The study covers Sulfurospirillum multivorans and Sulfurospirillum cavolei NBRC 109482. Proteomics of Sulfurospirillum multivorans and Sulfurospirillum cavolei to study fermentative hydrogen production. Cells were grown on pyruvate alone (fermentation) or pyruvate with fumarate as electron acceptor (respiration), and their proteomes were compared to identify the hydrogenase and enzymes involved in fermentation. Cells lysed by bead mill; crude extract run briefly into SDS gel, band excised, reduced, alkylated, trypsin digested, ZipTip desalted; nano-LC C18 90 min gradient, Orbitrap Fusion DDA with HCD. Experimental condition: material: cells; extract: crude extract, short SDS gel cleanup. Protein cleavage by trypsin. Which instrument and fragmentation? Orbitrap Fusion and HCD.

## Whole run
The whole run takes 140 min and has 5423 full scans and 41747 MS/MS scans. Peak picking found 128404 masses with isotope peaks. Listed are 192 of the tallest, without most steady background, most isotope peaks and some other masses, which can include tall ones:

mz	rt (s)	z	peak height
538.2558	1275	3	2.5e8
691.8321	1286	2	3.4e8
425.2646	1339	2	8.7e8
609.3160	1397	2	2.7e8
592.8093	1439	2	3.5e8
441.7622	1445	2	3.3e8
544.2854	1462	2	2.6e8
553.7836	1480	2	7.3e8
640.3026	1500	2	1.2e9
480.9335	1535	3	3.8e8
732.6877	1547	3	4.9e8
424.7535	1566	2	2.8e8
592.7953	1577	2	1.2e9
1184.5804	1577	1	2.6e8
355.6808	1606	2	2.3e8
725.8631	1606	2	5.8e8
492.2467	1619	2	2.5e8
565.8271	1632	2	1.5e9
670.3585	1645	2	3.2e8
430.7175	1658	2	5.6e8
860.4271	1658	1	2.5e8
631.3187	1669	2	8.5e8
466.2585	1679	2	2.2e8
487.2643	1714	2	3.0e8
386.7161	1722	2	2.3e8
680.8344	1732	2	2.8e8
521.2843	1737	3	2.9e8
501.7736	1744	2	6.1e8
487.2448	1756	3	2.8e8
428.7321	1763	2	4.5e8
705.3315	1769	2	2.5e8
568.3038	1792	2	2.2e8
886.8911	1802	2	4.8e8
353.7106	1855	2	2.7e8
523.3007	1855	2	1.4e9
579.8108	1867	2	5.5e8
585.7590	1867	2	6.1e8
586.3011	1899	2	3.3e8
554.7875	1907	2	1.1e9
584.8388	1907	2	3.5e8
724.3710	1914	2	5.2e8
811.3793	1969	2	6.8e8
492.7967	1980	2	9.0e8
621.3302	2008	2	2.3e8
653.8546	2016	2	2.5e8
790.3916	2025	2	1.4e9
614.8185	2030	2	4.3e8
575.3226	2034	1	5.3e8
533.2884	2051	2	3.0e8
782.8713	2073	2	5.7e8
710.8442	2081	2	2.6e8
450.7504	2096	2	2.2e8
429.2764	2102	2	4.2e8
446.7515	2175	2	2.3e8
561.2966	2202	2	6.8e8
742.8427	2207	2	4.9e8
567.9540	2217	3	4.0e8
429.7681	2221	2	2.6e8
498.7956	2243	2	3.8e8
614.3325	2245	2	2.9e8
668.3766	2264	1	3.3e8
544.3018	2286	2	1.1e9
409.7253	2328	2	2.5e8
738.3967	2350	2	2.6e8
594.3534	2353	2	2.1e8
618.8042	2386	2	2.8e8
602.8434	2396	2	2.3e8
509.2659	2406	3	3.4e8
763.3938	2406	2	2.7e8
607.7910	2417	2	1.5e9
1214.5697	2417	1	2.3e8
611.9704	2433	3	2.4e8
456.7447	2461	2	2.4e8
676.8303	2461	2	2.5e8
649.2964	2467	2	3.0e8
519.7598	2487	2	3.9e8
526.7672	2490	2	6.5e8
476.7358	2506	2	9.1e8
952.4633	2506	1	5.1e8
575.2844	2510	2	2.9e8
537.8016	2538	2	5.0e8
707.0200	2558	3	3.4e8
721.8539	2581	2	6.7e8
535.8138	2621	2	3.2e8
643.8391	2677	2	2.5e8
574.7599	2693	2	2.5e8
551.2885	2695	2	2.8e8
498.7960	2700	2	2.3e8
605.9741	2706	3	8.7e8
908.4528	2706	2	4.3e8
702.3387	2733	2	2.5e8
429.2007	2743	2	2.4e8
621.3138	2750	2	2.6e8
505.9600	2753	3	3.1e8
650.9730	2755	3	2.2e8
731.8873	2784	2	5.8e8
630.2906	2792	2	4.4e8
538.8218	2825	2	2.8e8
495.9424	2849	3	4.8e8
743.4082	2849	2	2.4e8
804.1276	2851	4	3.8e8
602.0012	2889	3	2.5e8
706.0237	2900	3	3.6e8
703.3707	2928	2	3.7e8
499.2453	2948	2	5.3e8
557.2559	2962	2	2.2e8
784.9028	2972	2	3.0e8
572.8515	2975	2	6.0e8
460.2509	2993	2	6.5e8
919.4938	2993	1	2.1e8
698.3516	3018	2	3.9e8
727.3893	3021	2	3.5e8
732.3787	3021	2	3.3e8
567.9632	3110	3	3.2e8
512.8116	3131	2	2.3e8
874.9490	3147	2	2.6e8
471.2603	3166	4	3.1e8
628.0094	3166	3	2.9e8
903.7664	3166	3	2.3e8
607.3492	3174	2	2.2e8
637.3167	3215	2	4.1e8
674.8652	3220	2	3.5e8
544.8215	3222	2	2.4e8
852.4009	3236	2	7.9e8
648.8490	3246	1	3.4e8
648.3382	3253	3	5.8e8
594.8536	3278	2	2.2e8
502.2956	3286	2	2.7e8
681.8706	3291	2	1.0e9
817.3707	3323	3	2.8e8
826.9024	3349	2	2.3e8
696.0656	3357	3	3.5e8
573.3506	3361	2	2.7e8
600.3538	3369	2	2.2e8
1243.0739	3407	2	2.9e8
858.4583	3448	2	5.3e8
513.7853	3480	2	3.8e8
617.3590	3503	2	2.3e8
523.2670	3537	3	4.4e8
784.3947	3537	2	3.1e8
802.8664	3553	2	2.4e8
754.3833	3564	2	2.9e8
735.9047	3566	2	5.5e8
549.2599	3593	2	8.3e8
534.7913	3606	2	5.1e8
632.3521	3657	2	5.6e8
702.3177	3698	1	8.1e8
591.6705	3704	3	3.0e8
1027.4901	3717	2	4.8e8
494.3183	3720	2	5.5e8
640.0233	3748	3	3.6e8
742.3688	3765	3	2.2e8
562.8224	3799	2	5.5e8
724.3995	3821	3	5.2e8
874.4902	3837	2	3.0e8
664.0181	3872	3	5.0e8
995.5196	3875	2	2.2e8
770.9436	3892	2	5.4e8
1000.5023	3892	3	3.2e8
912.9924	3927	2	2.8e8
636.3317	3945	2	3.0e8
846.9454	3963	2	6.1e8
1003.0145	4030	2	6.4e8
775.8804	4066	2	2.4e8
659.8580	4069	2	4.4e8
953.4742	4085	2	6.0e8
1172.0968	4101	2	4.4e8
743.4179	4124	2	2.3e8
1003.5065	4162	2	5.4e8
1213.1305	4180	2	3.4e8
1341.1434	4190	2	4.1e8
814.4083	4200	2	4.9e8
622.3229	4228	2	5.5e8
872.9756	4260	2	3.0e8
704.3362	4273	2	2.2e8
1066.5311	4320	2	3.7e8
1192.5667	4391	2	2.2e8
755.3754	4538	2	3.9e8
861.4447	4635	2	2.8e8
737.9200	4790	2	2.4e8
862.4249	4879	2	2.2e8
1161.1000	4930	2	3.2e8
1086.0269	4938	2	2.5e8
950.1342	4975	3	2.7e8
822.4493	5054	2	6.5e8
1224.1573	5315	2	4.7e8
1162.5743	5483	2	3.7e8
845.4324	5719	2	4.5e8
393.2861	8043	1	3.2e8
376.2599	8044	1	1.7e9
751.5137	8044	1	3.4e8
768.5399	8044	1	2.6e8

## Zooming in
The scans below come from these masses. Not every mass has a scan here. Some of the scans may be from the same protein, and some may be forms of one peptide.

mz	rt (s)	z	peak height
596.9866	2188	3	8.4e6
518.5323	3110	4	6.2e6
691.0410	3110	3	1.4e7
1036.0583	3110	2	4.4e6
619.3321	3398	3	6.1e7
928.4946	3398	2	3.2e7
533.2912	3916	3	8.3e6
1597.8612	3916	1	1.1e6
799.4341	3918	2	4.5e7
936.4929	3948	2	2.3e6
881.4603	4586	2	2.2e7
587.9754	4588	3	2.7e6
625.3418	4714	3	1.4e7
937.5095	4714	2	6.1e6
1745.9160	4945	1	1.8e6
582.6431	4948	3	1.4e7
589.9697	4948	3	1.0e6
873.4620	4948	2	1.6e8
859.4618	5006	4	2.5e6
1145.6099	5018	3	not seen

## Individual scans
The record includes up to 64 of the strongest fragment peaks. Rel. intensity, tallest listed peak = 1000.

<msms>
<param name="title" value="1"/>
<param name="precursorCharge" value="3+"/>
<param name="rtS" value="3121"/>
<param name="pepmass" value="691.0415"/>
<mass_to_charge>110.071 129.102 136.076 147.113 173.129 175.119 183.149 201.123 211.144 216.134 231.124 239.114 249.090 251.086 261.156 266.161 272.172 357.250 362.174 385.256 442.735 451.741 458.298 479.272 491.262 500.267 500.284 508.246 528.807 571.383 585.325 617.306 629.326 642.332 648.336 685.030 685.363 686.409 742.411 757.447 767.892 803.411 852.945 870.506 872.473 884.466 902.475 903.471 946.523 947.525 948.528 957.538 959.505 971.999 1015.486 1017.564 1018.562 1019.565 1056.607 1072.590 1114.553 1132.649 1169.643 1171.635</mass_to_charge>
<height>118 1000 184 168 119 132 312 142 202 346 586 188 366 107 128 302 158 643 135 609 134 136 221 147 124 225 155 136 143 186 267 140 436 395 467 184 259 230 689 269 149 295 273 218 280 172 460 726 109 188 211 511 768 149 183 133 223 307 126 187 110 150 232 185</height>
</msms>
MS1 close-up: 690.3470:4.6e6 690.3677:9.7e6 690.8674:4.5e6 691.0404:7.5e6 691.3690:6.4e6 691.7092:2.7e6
Best hit: SKTYHLTAPLSDADITPLK - 99%
Source protein: Fumarate hydratase / tartrate dehydratase class I, beta subunit (SMUL_1679, A0AA86ALL9)
Matched peaks:
129.102,y1-H2O+
959.505,y9+
357.250,y3+
902.475,b8+
216.134,b2+
872.473,y8+
757.447,y7+
585.325,y11++
685.363,precursor-NH3+++
1169.643,y11+
686.409,y6+
500.267,b9++
458.298,y4+
1072.590,y10+
571.383,y5+
136.076,immonium Y
884.466,b8-H2O+
147.113,y1+
617.306,b5+
451.741,b8++
442.735,b8-H2O++
491.262,b9-H2O++
110.071,immonium H

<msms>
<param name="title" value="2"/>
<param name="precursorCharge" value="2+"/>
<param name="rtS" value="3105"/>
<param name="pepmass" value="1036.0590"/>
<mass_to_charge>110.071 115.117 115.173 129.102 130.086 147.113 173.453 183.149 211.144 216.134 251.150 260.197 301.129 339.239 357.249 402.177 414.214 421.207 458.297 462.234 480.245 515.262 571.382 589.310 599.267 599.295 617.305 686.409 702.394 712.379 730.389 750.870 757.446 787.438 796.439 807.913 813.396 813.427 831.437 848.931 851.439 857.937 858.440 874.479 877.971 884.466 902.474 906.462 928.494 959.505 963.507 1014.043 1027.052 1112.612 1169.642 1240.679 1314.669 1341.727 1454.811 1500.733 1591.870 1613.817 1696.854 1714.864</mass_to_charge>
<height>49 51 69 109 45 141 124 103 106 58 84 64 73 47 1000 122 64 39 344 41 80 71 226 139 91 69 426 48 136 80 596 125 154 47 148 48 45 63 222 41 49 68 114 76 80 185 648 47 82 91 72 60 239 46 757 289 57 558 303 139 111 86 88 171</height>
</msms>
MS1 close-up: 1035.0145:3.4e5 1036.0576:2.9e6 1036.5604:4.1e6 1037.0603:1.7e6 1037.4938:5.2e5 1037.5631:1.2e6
Same neutral mass as scan 1, in a different charge state and at about the same time. The peaks in common include that scan's y1+, y3+, y4+, y5+, y6+, y7+, y9+ and y11+.
Best hit: SKTYHLTAPLSDADITPLK - 99%
Source protein: Fumarate hydratase / tartrate dehydratase class I, beta subunit (SMUL_1679, A0AA86ALL9)
Matched peaks:
357.249,y3+
1169.642,y11+
902.474,b8+
730.389,b6+
1341.727,y13+
617.305,b5+
458.297,y4+
1454.811,y14+
1240.679,y12+
1027.052,precursor-H2O++
571.382,y5+
831.437,b7+
884.466,b8-H2O+
1714.864,b16+
757.446,y7+
796.439,y15++
147.113,y1+
589.310,a5+
1500.733,b14+
702.394,a6+
750.870,b14++
402.177,internal-TYH
858.440,b16++ iso1
1591.870,y15+
129.102,y1-H2O+
211.144,internal-PL
183.149,internal-PL-CO
959.505,y9+
599.267,internal-PLSDAD
1696.854,b16-H2O+
1613.817,b15+
251.150,internal-HL
928.494,y17++
480.245,b4+
877.971,y16++
712.379,b6-H2O+
874.479,a8+
301.129,internal-YH
515.262,internal-TYHL
599.295,b5-H2O+
857.937,b16++
414.214,internal-YHL
260.197,y2+
813.427,b7-H2O+
216.134,b2+
1314.669,b12+
110.071,immonium H
686.409,y6+
339.239,y3-H2O+
787.438,y15-H2O++
906.462,b17++
1112.612,b10+
130.086,y1-NH3+
848.931,b16-H2O++
462.234,b4-H2O+

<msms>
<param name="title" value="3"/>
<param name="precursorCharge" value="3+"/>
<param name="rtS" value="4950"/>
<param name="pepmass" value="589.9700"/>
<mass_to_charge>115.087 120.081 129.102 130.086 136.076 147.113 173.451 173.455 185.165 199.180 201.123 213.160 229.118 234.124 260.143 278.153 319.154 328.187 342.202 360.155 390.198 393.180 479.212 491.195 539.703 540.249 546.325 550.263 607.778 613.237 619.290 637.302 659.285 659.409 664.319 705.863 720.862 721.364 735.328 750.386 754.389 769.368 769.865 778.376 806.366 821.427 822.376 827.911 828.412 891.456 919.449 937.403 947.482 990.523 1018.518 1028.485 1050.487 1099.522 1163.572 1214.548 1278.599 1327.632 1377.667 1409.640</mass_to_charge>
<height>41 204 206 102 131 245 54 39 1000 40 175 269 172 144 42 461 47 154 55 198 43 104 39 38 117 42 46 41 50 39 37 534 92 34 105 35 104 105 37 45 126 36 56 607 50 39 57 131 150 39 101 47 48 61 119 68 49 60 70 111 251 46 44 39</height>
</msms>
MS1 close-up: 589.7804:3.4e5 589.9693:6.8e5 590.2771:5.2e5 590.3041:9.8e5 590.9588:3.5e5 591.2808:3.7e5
Best hit: no confident match

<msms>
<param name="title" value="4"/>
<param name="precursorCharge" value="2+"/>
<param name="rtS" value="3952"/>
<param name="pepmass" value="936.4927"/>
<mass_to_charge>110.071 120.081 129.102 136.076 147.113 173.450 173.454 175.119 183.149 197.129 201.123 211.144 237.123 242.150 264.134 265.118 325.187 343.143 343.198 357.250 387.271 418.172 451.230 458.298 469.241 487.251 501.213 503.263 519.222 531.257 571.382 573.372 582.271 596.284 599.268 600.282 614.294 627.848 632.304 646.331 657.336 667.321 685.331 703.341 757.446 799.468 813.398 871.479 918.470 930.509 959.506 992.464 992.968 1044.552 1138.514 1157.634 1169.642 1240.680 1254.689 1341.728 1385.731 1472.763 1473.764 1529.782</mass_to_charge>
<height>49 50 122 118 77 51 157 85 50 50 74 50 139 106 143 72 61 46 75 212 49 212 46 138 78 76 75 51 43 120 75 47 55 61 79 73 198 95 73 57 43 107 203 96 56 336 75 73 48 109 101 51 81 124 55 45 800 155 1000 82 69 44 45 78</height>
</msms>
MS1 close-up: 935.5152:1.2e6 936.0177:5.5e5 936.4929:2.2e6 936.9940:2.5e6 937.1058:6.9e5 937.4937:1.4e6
Relative to scan 1, this peptide measures about 199.13 Da lighter. The peaks in common include that scan's y1+, y3+, y4+, y5+, y7+, y9+ and y11+. Moved by the same mass: scan 1's b5+ to 418.172 (b3+ here), b8+ to 703.341 (b6+ here).
Best hit: TYH(+15.99)LTAPLSDADITPLK - 90%
Source protein: Fumarate hydratase / tartrate dehydratase class I, beta subunit (SMUL_1679, A0AA86ALL9)
Matched peaks:
1169.642,y11+
357.250,y3+
418.172,b3+
685.331,b6-H2O+
614.294,b5-H2O+
1240.680,y12+
237.123,a2+
458.298,y4+
129.102,y1-H2O+
531.257,b4+
136.076,immonium Y
959.506,y9+
703.341,b6+
1341.728,y13+
599.268,internal-PLSDAD
147.113,y1+
571.382,y5+
201.123,internal-LS
632.304,b5+
265.118,b2+
757.446,y7+
503.263,a4+
211.144,internal-PL
183.149,internal-PL-CO
110.071,immonium H

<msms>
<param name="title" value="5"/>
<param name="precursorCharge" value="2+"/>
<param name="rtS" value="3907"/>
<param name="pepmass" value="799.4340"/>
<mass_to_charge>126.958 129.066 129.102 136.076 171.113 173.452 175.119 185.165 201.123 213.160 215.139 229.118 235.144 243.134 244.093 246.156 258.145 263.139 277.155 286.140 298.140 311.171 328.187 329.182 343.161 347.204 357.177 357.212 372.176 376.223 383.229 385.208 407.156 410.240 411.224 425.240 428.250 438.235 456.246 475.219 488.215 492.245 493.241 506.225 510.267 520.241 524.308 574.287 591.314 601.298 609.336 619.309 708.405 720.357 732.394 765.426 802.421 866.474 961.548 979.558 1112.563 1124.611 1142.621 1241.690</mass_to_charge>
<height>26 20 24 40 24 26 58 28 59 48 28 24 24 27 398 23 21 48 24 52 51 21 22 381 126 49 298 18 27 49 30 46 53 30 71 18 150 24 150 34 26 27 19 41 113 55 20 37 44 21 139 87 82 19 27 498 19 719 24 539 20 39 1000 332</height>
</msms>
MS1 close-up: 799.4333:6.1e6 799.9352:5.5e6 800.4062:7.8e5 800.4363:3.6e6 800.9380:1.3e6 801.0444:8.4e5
Best hit: AGDIVYLTGVVYTAR - 99%
Source protein: Fumarate hydratase / tartrate dehydratase class I, beta subunit (SMUL_1679, A0AA86ALL9)
Matched peaks:
1142.621,y10+
866.474,y8+
979.558,y9+
765.426,y7+
244.093,b3+
329.182,a4+
1241.690,y11+
357.177,b4+
456.246,b5+
428.250,a5+
609.336,y5+
510.267,y4+
619.309,b6+
708.405,y6+
201.123,internal-DI-CO
175.119,y1+
286.140,internal-GDI
376.223,internal-IVY
347.204,y3+
213.160,internal-IV
263.139,internal-VY
385.208,internal-GDIV
591.314,a6+
136.076,immonium Y
1124.611,y10-H2O+
215.139,internal-LT
185.165,internal-IV-CO
732.394,b7+
235.144,internal-VY-CO
438.235,b5-H2O+
277.155,internal-YL
961.548,y9-H2O+
229.118,internal-DI
246.156,y2+
328.187,internal-DIV
258.145,internal-TGV
601.298,b6-H2O+
129.066,b2+
493.241,y4-NH3+
357.212,internal-TGVV

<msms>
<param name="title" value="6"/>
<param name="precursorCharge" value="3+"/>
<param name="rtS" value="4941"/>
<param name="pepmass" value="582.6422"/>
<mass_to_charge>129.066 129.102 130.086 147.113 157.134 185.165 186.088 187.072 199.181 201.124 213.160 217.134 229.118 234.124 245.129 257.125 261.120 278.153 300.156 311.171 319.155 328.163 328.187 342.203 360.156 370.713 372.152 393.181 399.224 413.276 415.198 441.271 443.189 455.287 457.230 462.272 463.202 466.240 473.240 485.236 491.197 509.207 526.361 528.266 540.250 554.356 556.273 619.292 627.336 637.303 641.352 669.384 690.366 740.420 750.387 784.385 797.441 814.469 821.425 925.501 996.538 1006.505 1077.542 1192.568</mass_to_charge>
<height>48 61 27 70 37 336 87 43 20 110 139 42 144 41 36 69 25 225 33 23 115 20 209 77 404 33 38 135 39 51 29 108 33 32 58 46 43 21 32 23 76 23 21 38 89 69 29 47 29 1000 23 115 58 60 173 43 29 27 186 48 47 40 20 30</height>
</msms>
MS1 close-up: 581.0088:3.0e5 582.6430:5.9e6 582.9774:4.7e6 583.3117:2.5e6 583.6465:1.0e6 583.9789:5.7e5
Best hit: LVDLLDAGQALPFDMK - 99%
Source protein: Fumarate hydratase / tartrate dehydratase class I, beta subunit (SMUL_1679, A0AA86ALL9)
Matched peaks:
637.303,y5+
360.156,internal-PFD
185.165,a2+
278.153,y2+
328.187,b3+
821.425,y7+
750.387,y6+
229.118,internal-DL
213.160,b2+
393.181,y3+
669.384,b6+
319.155,y5++
201.124,internal-DL-CO
441.271,b4+
540.250,y4+
186.088,internal-GQ
342.203,internal-DLL
491.197,internal-PFDM
147.113,y1+
257.125,internal-AGQ
554.356,b5+
129.102,y1-H2O+
740.420,b7+
457.230,internal-DLLD
413.276,a4+
129.066,internal-AG
925.501,b9+
619.292,y5-H2O+
996.538,b10+
187.072,internal-DA
217.134,internal-PF-CO
1006.505,y9+
372.152,internal-DAGQ
245.129,internal-PF
300.156,internal-LDA
473.240,internal-LPFD
1192.568,y11+
797.441,b8+
130.086,y1-NH3+
466.240,y8-H2O++
526.361,a5+
1077.542,y10+
328.163,internal-AGQA

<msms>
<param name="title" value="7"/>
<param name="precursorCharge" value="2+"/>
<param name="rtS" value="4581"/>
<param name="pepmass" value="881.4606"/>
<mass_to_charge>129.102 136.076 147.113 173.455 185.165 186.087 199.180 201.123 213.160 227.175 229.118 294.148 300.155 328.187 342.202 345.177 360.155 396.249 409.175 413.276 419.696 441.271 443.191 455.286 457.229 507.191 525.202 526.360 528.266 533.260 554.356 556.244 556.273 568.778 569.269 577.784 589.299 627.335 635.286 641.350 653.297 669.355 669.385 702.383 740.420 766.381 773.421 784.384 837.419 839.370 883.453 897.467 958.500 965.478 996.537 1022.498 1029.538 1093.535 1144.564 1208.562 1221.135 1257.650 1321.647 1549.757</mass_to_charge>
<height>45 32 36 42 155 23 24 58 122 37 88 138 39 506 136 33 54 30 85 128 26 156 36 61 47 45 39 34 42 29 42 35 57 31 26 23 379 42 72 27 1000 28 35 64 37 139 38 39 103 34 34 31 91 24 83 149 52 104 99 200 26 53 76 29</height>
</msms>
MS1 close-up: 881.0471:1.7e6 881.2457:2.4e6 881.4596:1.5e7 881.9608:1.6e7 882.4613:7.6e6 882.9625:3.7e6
Relative to scan 6, this peptide measures about 16.00 Da heavier. Recurring here: scan 6's b2+, b3+, b4+, b5+, b6+, b7+, b10+ and y1+. Moved by the same mass: scan 6's y2+ to 294.148, y3+ to 409.175, y4+ to 556.244, y5+ to 653.297, y6+ to 766.381.
Best hit: LVDLLDAGQALPFDM(+15.99)K - 99%
Source protein: Fumarate hydratase / tartrate dehydratase class I, beta subunit (SMUL_1679, A0AA86ALL9)
Matched peaks:
653.297,y5+
328.187,b3+
589.299,y5-CH4SO+
1208.562,y11+
441.271,b4+
185.165,a2+
1022.498,y9+
766.381,y6+
294.148,y2+
342.202,internal-DLL
413.276,a4+
213.160,b2+
1093.535,y10+
837.419,y7+
1144.564,y11-CH4SO+
958.500,y9-CH4SO+
229.118,internal-DL
409.175,y3+
996.537,b10+
1321.647,y12+
635.286,y5-H2O+
702.383,y6-CH4SO+
201.123,internal-DL-CO
360.155,internal-PFD
1257.650,y12-CH4SO+
1029.538,y10-CH4SO+
457.229,internal-DLLD
129.102,y1-H2O+
507.191,internal-PFDM(+15.99)
554.356,b5+
300.155,internal-LDA
773.421,y7-CH4SO+
740.420,b7+
227.175,internal-LL
147.113,y1+
669.385,b6+
556.244,y4+
526.360,a5+
345.177,y3-CH4SO+
1549.757,y14+
199.180,internal-LL-CO
965.478,y8+
186.087,internal-GQ

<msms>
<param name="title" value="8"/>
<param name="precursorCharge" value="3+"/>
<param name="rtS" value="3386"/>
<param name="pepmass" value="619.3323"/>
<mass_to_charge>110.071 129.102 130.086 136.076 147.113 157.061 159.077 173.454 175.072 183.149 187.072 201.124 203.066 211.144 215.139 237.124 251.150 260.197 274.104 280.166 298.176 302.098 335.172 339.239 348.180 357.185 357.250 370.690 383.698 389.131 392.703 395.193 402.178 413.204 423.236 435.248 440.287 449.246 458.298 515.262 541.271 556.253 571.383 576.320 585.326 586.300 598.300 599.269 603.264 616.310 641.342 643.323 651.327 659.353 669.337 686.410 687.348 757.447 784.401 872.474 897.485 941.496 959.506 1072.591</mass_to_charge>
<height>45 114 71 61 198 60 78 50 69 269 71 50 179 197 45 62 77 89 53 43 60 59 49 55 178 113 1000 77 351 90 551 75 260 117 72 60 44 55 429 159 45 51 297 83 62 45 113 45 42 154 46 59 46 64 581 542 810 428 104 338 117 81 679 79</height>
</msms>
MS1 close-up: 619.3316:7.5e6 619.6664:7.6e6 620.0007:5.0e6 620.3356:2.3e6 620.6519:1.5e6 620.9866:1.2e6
Against scan 4, the neutral mass is about 16.00 Da lighter. Shared peaks include that scan's y1+, y3+, y4+, y5+, y7+ and y9+. Shifted by that mass: scan 4's b3+ to 402.178, b4+ to 515.262, b5+ to 616.310, b6+ to 687.348.
Best hit: TYHLTAPLSDADITPLK - 99%
Source protein: Fumarate hydratase / tartrate dehydratase class I, beta subunit (SMUL_1679, A0AA86ALL9)
Matched peaks:
357.250,y3+
687.348,b6+
959.506,y9+
669.337,b6-H2O+
392.703,b7++
686.410,y6+
458.298,y4+
757.447,y7+
383.698,b7-H2O++
872.474,y8+
571.383,y5+
183.149,internal-PL-CO
402.178,b3+
147.113,y1+
211.144,internal-PL
203.066,internal-SD
515.262,b4+
616.310,b5+
413.204,internal-PLSD
897.485,b8+
129.102,y1-H2O+
598.300,b5-H2O+
784.401,b7+
389.131,internal-SDAD
260.197,y2+
576.320,y11-H2O++
941.496,y9-H2O+
1072.591,y10+
159.077,internal-DA-CO
251.150,internal-HL
423.236,internal-HLTA
130.086,y1-NH3+
187.072,internal-DA
175.072,internal-SD-CO
659.353,a6+
237.124,a2+
585.326,y11++
136.076,immonium Y
298.176,internal-PLS
302.098,internal-DAD
449.246,b8++
339.239,y3-H2O+
274.104,internal-SDA
201.124,internal-LS
335.172,b6-H2O++
215.139,internal-LT
110.071,immonium H
599.269,internal-PLSDAD
541.271,b10-H2O++
440.287,y4-H2O+
280.166,internal-PLS-H2O

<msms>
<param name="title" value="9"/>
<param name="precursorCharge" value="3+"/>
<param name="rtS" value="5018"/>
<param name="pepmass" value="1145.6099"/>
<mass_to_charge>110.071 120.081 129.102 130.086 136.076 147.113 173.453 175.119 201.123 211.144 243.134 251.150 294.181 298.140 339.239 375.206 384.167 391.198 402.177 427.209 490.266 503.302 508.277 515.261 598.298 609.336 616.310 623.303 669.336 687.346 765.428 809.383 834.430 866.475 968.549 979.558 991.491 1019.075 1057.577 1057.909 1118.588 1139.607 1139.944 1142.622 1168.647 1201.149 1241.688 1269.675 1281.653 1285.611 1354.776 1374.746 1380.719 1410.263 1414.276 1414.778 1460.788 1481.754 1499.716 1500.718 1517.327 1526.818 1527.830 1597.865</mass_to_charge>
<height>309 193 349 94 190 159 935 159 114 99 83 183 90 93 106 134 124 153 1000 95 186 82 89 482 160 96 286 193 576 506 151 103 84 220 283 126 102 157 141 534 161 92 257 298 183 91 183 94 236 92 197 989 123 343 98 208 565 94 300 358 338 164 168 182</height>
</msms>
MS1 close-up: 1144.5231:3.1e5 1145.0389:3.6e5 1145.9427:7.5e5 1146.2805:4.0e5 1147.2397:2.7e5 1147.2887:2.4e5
Compared with scan 8, this peptide measures about 1578.83 Da heavier. Shared peaks include scan 8's b3+, b4+, b5+ and b6+. Moved by the same mass, divided by the ion's charge: scan 8's y11++ to 1374.746 (y26++ here).
Best hit: TYHLTAPLSDADITPLKAGDIVYLTGVVYTAR - 99%
Source protein: Fumarate hydratase / tartrate dehydratase class I, beta subunit (SMUL_1679, A0AA86ALL9)
Matched peaks:
402.177,b3+
1374.746,y26++
669.336,b6-H2O+
1460.788,y28++
687.346,b6+
515.261,b4+
1410.263,y27++
1517.327,y29++
110.071,immonium H
1142.622,y10+
616.310,b5+
968.549,y18++
1139.944,precursor-NH3+++
866.475,y8+
1354.776,y12+
136.076,immonium Y
1241.688,y11+
251.150,internal-HL
1168.647,y22++
1597.865,y15+
1527.830,y14+ iso1
1526.818,y14+
598.298,b5-H2O+
175.119,y1+
1019.075,y19++
765.428,y7+
1057.577,y30+++
979.558,y9+
384.167,b3-H2O+
201.123,internal-LS
339.239,internal-PLK
211.144,internal-PL
609.336,y5+
1269.675,y24++
1285.611,b12+
1139.607,precursor-H2O+++

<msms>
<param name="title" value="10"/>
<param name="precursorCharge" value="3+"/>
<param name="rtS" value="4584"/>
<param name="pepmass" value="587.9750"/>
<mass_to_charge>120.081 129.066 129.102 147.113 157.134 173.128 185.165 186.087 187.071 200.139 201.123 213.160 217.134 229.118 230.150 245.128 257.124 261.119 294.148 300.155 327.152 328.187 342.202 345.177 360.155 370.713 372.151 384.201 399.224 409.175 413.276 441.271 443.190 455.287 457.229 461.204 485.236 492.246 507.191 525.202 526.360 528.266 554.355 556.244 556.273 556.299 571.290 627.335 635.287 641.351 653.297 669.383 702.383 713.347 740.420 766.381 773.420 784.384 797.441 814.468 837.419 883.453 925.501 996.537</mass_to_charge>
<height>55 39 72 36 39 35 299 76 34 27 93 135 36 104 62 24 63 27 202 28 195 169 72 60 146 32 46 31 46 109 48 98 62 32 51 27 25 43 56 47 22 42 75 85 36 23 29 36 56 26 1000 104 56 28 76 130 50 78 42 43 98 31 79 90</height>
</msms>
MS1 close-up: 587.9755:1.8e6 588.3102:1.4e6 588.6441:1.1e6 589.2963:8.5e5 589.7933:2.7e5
The same neutral mass as scan 7, in a different charge state and at about the same time. Shared peaks include scan 7's b10+, y1+, y2+, y3+, y4+, y5+, y6+ and y7+.
Best hit: LVDLLDAGQALPFDM(+15.99)K - 99%
Source protein: Fumarate hydratase / tartrate dehydratase class I, beta subunit (SMUL_1679, A0AA86ALL9)
Matched peaks:
653.297,y5+
185.165,a2+
294.148,y2+
327.152,y5++
328.187,b3+
360.155,internal-PFD
213.160,b2+
766.381,y6+
409.175,y3+
229.118,internal-DL
669.383,b6+
441.271,b4+
837.419,y7+
201.123,internal-DL-CO
996.537,b10+
556.244,y4+
925.501,b9+
740.420,b7+
186.087,internal-GQ
554.355,b5+
129.102,y1-H2O+
342.202,internal-DLL
257.124,internal-AGQ
230.150,y2-CH4SO+
345.177,y3-CH4SO+
635.287,y5-H2O+
702.383,y6-CH4SO+
507.191,internal-PFDM(+15.99)
120.081,immonium F
457.229,internal-DLLD
773.420,y7-CH4SO+
413.276,a4+
372.151,internal-DAGQ
492.246,y4-CH4SO+
797.441,b8+
129.066,internal-AG
217.134,internal-PF-CO
147.113,y1+
187.071,internal-DA
300.155,internal-LDA
245.128,internal-PF
526.360,a5+

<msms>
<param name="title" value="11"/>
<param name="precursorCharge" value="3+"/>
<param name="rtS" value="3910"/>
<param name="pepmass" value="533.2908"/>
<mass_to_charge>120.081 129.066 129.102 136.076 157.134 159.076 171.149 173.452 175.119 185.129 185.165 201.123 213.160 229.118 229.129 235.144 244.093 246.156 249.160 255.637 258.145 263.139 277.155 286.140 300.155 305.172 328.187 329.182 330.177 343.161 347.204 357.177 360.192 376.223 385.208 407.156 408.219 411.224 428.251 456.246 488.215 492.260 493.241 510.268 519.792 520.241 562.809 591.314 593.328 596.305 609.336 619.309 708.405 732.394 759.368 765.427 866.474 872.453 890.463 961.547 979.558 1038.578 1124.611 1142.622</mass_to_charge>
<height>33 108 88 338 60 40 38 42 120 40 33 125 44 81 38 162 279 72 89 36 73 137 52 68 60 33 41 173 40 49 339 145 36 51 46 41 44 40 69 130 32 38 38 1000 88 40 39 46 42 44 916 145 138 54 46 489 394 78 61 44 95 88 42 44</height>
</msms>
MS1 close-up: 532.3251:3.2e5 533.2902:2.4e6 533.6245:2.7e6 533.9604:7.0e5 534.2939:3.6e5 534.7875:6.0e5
The same neutral mass as scan 5, at another charge and at about the same time. Recurring here: that scan's y3+, y4+, y5+, y6+, y7+, y8+, y9+ and y10+.
Best hit: AGDIVYLTGVVYTAR - 99%
Source protein: Fumarate hydratase / tartrate dehydratase class I, beta subunit (SMUL_1679, A0AA86ALL9)
Matched peaks:
510.268,y4+
609.336,y5+
765.427,y7+
866.474,y8+
347.204,y3+
136.076,immonium Y
244.093,b3+
329.182,a4+
235.144,internal-VY-CO
619.309,b6+
357.177,b4+
708.405,y6+
263.139,internal-VY
456.246,b5+
201.123,internal-DI-CO
175.119,y1+
129.066,b2+
979.558,y9+
249.160,internal-YL-CO
229.118,internal-DI
872.453,b9-H2O+
258.145,internal-TGV
246.156,y2+
428.251,a5+
286.140,internal-GDI
890.463,b9+
732.394,b7+
277.155,internal-YL
376.223,internal-IVY
591.314,a6+
385.208,internal-GDIV
961.547,y9-H2O+
213.160,internal-IV
1142.622,y10+
1124.611,y10-H2O+
328.187,internal-DIV
159.076,internal-TG
330.177,y3-NH3+
562.809,y10-H2O++
229.129,y2-NH3+
493.241,y4-NH3+
492.260,y4-H2O+
255.637,y4++
305.172,y5++
185.165,internal-IV-CO

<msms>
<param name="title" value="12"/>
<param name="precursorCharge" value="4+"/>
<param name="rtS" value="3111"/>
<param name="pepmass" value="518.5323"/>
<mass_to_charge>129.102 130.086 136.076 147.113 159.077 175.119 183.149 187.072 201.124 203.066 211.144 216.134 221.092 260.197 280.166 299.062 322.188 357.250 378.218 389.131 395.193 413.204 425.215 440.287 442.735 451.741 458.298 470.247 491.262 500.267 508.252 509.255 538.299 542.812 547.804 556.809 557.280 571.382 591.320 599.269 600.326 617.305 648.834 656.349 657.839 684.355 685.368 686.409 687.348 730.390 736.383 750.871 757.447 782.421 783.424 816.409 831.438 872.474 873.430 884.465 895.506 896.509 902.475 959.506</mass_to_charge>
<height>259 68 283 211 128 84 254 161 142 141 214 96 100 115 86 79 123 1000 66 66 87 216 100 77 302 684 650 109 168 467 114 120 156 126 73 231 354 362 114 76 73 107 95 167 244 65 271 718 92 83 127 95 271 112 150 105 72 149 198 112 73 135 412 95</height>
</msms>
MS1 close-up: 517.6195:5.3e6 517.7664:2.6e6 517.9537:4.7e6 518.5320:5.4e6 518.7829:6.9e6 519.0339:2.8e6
Same neutral mass as scan 1, at another charge and at about the same time. Recurring here: that scan's y1+, y3+, y4+, y5+, y6+, y7+, y8+ and y9+.
Best hit: SKTYHLTAPLSDADITPLK - 99%
Source protein: Fumarate hydratase / tartrate dehydratase class I, beta subunit (SMUL_1679, A0AA86ALL9)
Matched peaks:
357.250,y3+
686.409,y6+
451.741,b8++
458.298,y4+
500.267,b9++
902.475,b8+
571.382,y5+
442.735,b8-H2O++
136.076,immonium Y
757.447,y7+
129.102,y1-H2O+
183.149,internal-PL-CO
657.839,b12++
556.809,b10++
413.204,internal-PLSD
211.144,internal-PL
147.113,y1+
491.262,b9-H2O++
187.072,internal-DA
872.474,y8+
201.124,internal-LS
203.066,internal-SD
159.077,internal-DA-CO
260.197,y2+
591.320,b11-H2O++
884.465,b8-H2O+
617.305,b5+
216.134,b2+
959.506,y9+
750.871,b14++
648.834,b12-H2O++
730.390,b6+
440.287,y4-H2O+
599.269,internal-PLSDAD
600.326,b11++
547.804,b10-H2O++
831.438,b7+
130.086,y1-NH3+
389.131,internal-SDAD
684.355,b13-H2O++
Likely interfering peptide: FGVLHEVIVSSAHR (3+, m/z 517.62): y1+ 175.119, y4+ 470.247, y5+ 557.280, y6+ 656.349, b7+ 782.421, b8+ 895.506

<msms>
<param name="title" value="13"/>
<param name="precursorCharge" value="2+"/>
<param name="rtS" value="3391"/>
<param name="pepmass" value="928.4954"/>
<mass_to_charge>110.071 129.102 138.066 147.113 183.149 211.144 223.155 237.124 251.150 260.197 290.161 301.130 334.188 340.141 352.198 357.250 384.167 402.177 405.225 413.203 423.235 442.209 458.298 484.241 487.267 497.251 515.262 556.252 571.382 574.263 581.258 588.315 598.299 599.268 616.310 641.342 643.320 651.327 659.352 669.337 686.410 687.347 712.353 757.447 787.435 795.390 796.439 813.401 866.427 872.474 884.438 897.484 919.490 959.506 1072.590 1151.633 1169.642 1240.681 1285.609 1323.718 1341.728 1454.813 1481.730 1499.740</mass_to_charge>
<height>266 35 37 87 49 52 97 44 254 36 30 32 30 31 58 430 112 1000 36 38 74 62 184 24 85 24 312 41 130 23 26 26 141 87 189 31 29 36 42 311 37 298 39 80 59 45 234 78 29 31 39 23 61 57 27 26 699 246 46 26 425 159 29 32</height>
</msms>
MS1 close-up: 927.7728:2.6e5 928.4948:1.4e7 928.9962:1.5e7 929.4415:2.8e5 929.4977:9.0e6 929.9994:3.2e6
The same neutral mass as scan 8, in a different charge state and at about the same time. The peaks in common include that scan's y3+, y4+, y5+, y6+, y7+, y8+, y9+ and y10+.
Best hit: TYHLTAPLSDADITPLK - 99%
Source protein: Fumarate hydratase / tartrate dehydratase class I, beta subunit (SMUL_1679, A0AA86ALL9)
Matched peaks:
402.177,b3+
1169.642,y11+
357.250,y3+
1341.728,y13+
515.262,b4+
669.337,b6-H2O+
687.347,b6+
110.071,immonium H
251.150,internal-HL
1240.681,y12+
796.439,y15++
616.310,b5+
458.298,y4+
1454.813,y14+
598.299,b5-H2O+
571.382,y5+
384.167,b3-H2O+
223.155,internal-HL-CO
147.113,y1+
599.268,internal-PLSDAD
487.267,a4+
757.447,y7+
423.235,internal-HLTA
919.490,precursor-H2O++
787.435,y15-H2O++
352.198,internal-HLT
959.506,y9+
211.144,internal-PL
183.149,internal-PL-CO
1285.609,b12+
237.124,a2+
659.352,a6+
413.203,internal-PLSD
686.410,y6+
260.197,y2+
129.102,y1-H2O+
301.130,internal-YH
1499.740,b14+
872.474,y8+
334.188,internal-HLT-H2O
1481.730,b14-H2O+
1072.590,y10+
1323.718,y13-H2O+
588.315,a5+
1151.633,y11-H2O+
484.241,internal-PLSDA
497.251,b4-H2O+
897.484,b8+

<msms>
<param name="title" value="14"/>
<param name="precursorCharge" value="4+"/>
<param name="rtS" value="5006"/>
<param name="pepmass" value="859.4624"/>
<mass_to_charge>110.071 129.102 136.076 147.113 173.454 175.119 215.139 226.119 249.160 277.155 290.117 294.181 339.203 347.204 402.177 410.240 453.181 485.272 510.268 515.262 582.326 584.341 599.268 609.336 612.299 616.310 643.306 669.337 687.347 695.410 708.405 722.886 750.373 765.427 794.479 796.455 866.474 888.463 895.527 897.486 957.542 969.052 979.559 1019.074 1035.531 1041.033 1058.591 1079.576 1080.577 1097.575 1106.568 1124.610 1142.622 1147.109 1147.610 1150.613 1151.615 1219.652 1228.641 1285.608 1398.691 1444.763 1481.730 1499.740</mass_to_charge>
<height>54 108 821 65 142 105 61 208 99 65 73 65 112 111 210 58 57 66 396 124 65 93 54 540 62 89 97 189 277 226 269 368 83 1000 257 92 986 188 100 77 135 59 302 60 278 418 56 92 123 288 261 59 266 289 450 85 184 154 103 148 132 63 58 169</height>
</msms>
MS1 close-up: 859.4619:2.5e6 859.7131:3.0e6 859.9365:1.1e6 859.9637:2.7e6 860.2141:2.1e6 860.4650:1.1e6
Same neutral mass as scan 9, in a different charge state and at about the same time. Shared peaks include that scan's b12+, y1+, y5+, y7+, y8+, y9+, y10+ and y19++.
Best hit: TYHLTAPLSDADITPLKAGDIVYLTGVVYTAR - 99%
Source protein: Fumarate hydratase / tartrate dehydratase class I, beta subunit (SMUL_1679, A0AA86ALL9)
Matched peaks:
765.427,y7+
866.474,y8+
136.076,immonium Y
609.336,y5+
1147.610,b22++ iso1
1041.033,b20++
510.268,y4+
979.559,y9+
1147.109,b22++
1097.575,b21++
687.347,b6+
708.405,y6+
1142.622,y10+
402.177,b3+
669.337,b6-H2O+
1499.740,b14+
1285.608,b12+
1398.691,b13+
515.262,b4+
347.204,y3+
175.119,y1+
1228.641,b23++
249.160,internal-YL-CO
643.306,b12++
616.310,b5+
750.373,b14++
897.486,b8+
582.326,internal-PLKAGD
277.155,internal-YL
215.139,internal-LT
1019.074,y19++
1124.610,y10-H2O+
1481.730,b14-H2O+
110.071,immonium H
599.268,internal-PLSDAD
Likely interfering peptide: GSEPQLAFGLNYFFK (2+, m/z 859.44): y1+ 147.113, y2+ 294.181, b6+ 612.299, y7+ 888.463, y8+ 1035.531, y9+ 1106.568, y10+ 1219.652, y12+ 1444.763

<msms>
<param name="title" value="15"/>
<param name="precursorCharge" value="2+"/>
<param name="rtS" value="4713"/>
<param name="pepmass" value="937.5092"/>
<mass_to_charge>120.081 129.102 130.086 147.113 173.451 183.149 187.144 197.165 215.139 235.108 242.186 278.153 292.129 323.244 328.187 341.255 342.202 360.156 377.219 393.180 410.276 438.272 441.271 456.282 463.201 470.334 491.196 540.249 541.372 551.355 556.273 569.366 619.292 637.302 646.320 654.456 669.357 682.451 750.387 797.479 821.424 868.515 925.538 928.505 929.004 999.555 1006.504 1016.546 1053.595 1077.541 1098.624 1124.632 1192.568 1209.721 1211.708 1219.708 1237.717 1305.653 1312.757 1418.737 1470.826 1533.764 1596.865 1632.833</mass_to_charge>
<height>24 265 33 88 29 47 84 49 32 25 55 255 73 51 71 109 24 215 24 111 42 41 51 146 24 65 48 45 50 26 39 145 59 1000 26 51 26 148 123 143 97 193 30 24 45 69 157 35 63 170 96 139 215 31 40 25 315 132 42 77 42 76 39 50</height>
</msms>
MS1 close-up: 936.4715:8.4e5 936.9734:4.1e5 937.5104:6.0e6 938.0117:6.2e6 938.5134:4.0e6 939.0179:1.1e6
Relative to scan 6, the neutral mass is about 128.10 Da heavier. The peaks in common include scan 6's y3+, y4+, y5+, y6+, y7+, y9+, y10+ and y11+. Moved by the same mass: that scan's b2+ to 341.255 (b3+ here), b3+ to 456.282 (b4+ here), b4+ to 569.366 (b5+ here), b5+ to 682.451 (b6+ here), b6+ to 797.479 (b7+ here).
Best hit: KLVDLLDAGQALPFDMK - 99%
Source protein: Fumarate hydratase / tartrate dehydratase class I, beta subunit (SMUL_1679, A0AA86ALL9)
Matched peaks:
637.302,y5+
1237.717,b12+
129.102,y1-H2O+
278.153,y2+
360.156,internal-PFD
1192.568,y11+
868.515,b8+
1077.541,y10+
1006.504,y9+
682.451,b6+
456.282,b4+
569.366,b5+
797.479,b7+
1124.632,b11+
1305.653,y12+
750.387,y6+
393.180,y3+
341.255,b3+
821.424,y7+
147.113,y1+
1418.737,y13+
1533.764,y14+
328.187,internal-LVD
1053.595,b10+
619.292,y5-H2O+
242.186,b2+
323.244,b3-H2O+
441.271,internal-LVDL
654.456,a6+
541.372,a5+
1632.833,y15+
491.196,internal-PFDM
540.249,y4+
929.004,precursor-NH3++
438.272,b4-H2O+
1596.865,b15+
130.086,y1-NH3+
1209.721,a12+
925.538,b9+
551.355,b5-H2O+
1219.708,b12-H2O+
928.505,precursor-H2O++
342.202,internal-DLL
120.081,immonium F

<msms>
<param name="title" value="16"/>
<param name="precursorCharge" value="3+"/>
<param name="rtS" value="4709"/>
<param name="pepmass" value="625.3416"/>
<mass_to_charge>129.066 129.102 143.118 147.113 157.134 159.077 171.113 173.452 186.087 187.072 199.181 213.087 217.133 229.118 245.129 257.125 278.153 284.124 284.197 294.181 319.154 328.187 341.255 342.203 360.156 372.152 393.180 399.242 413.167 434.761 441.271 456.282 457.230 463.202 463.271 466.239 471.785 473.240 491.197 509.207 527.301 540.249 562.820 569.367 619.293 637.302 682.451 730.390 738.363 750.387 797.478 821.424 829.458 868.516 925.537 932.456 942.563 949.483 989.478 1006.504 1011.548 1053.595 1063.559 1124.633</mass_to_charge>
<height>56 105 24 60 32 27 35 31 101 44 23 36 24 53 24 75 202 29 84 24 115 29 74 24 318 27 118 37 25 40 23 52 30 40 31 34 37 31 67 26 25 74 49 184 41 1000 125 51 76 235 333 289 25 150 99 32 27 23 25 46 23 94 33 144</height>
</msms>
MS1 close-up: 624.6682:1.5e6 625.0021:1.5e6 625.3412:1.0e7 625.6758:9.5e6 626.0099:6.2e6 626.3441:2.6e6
Same neutral mass as scan 15, at another charge and at about the same time. The peaks in common include that scan's y1+, y2+, y3+, y4+, y5+, y6+, y7+ and y9+.
Best hit: KLVDLLDAGQALPFDMK - 99%
Source protein: Fumarate hydratase / tartrate dehydratase class I, beta subunit (SMUL_1679, A0AA86ALL9)
Matched peaks:
637.302,y5+
797.478,b7+
360.156,internal-PFD
821.424,y7+
750.387,y6+
278.153,y2+
569.367,b5+
868.516,b8+
1124.633,b11+
682.451,b6+
393.180,y3+
319.154,y5++
129.102,y1-H2O+
186.087,internal-GQ
925.537,b9+
1053.595,b10+
257.125,internal-AGQ
540.249,y4+
341.255,b3+
491.197,internal-PFDM
147.113,y1+
129.066,internal-AG
229.118,internal-DL
456.282,b4+
562.820,b11++
1006.504,y9+
187.072,internal-DA
619.293,y5-H2O+
434.761,b8++
399.242,b7++
466.239,y8-H2O++
932.456,y8-NH3+
463.271,b9++
473.240,internal-LPFD
457.230,internal-DLLD
328.187,internal-LVD
159.077,internal-DA-CO
372.152,internal-DAGQ
527.301,b10++
989.478,y9-NH3+
217.133,internal-PF-CO
342.203,internal-DLL
245.129,internal-PF
949.483,y8+
441.271,internal-LVDL
Likely interfering peptide: LGLLPDAESFVGEHIFK (3+, m/z 624.67): b2+ 171.113, b3+ 284.197, y2+ 294.181, y6+ 730.390, y7+ 829.458, y9+ 1063.559

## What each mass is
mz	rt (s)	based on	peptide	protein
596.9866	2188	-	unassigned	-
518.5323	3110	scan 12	SKTYHLTAPLSDADITPLK	Fumarate hydratase / tartrate dehydratase class I, beta subunit (A0AA86ALL9)
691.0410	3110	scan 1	SKTYHLTAPLSDADITPLK	Fumarate hydratase / tartrate dehydratase class I, beta subunit (A0AA86ALL9)
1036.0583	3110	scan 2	SKTYHLTAPLSDADITPLK	Fumarate hydratase / tartrate dehydratase class I, beta subunit (A0AA86ALL9)
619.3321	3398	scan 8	TYHLTAPLSDADITPLK	Fumarate hydratase / tartrate dehydratase class I, beta subunit (A0AA86ALL9)
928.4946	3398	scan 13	TYHLTAPLSDADITPLK	Fumarate hydratase / tartrate dehydratase class I, beta subunit (A0AA86ALL9)
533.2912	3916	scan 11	AGDIVYLTGVVYTAR	Fumarate hydratase / tartrate dehydratase class I, beta subunit (A0AA86ALL9)
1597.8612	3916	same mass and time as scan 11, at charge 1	AGDIVYLTGVVYTAR	Fumarate hydratase / tartrate dehydratase class I, beta subunit (A0AA86ALL9)
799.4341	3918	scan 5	AGDIVYLTGVVYTAR	Fumarate hydratase / tartrate dehydratase class I, beta subunit (A0AA86ALL9)
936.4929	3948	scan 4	TYH(+15.99)LTAPLSDADITPLK	Fumarate hydratase / tartrate dehydratase class I, beta subunit (A0AA86ALL9)
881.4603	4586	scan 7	LVDLLDAGQALPFDM(+15.99)K	Fumarate hydratase / tartrate dehydratase class I, beta subunit (A0AA86ALL9)
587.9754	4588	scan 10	LVDLLDAGQALPFDM(+15.99)K	Fumarate hydratase / tartrate dehydratase class I, beta subunit (A0AA86ALL9)
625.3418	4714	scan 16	KLVDLLDAGQALPFDMK	Fumarate hydratase / tartrate dehydratase class I, beta subunit (A0AA86ALL9)
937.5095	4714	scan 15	KLVDLLDAGQALPFDMK	Fumarate hydratase / tartrate dehydratase class I, beta subunit (A0AA86ALL9)
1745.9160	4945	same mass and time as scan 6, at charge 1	LVDLLDAGQALPFDMK	Fumarate hydratase / tartrate dehydratase class I, beta subunit (A0AA86ALL9)
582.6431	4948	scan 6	LVDLLDAGQALPFDMK	Fumarate hydratase / tartrate dehydratase class I, beta subunit (A0AA86ALL9)
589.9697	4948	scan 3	unassigned	-
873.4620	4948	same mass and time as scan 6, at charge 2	LVDLLDAGQALPFDMK	Fumarate hydratase / tartrate dehydratase class I, beta subunit (A0AA86ALL9)
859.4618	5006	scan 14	TYHLTAPLSDADITPLKAGDIVYLTGVVYTAR	Fumarate hydratase / tartrate dehydratase class I, beta subunit (A0AA86ALL9)
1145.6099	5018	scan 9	TYHLTAPLSDADITPLKAGDIVYLTGVVYTAR	Fumarate hydratase / tartrate dehydratase class I, beta subunit (A0AA86ALL9)

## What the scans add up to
- Scans 1, 2, 4, 5, 6, 7, 8, 9, 10, 11, 12, 13, 14, 15 and 16: 6 peptides of Fumarate hydratase / tartrate dehydratase class I, beta subunit (SMUL_1679, A0AA86ALL9). These scans cover residues 2-35 and 41-57 of its 186 residues.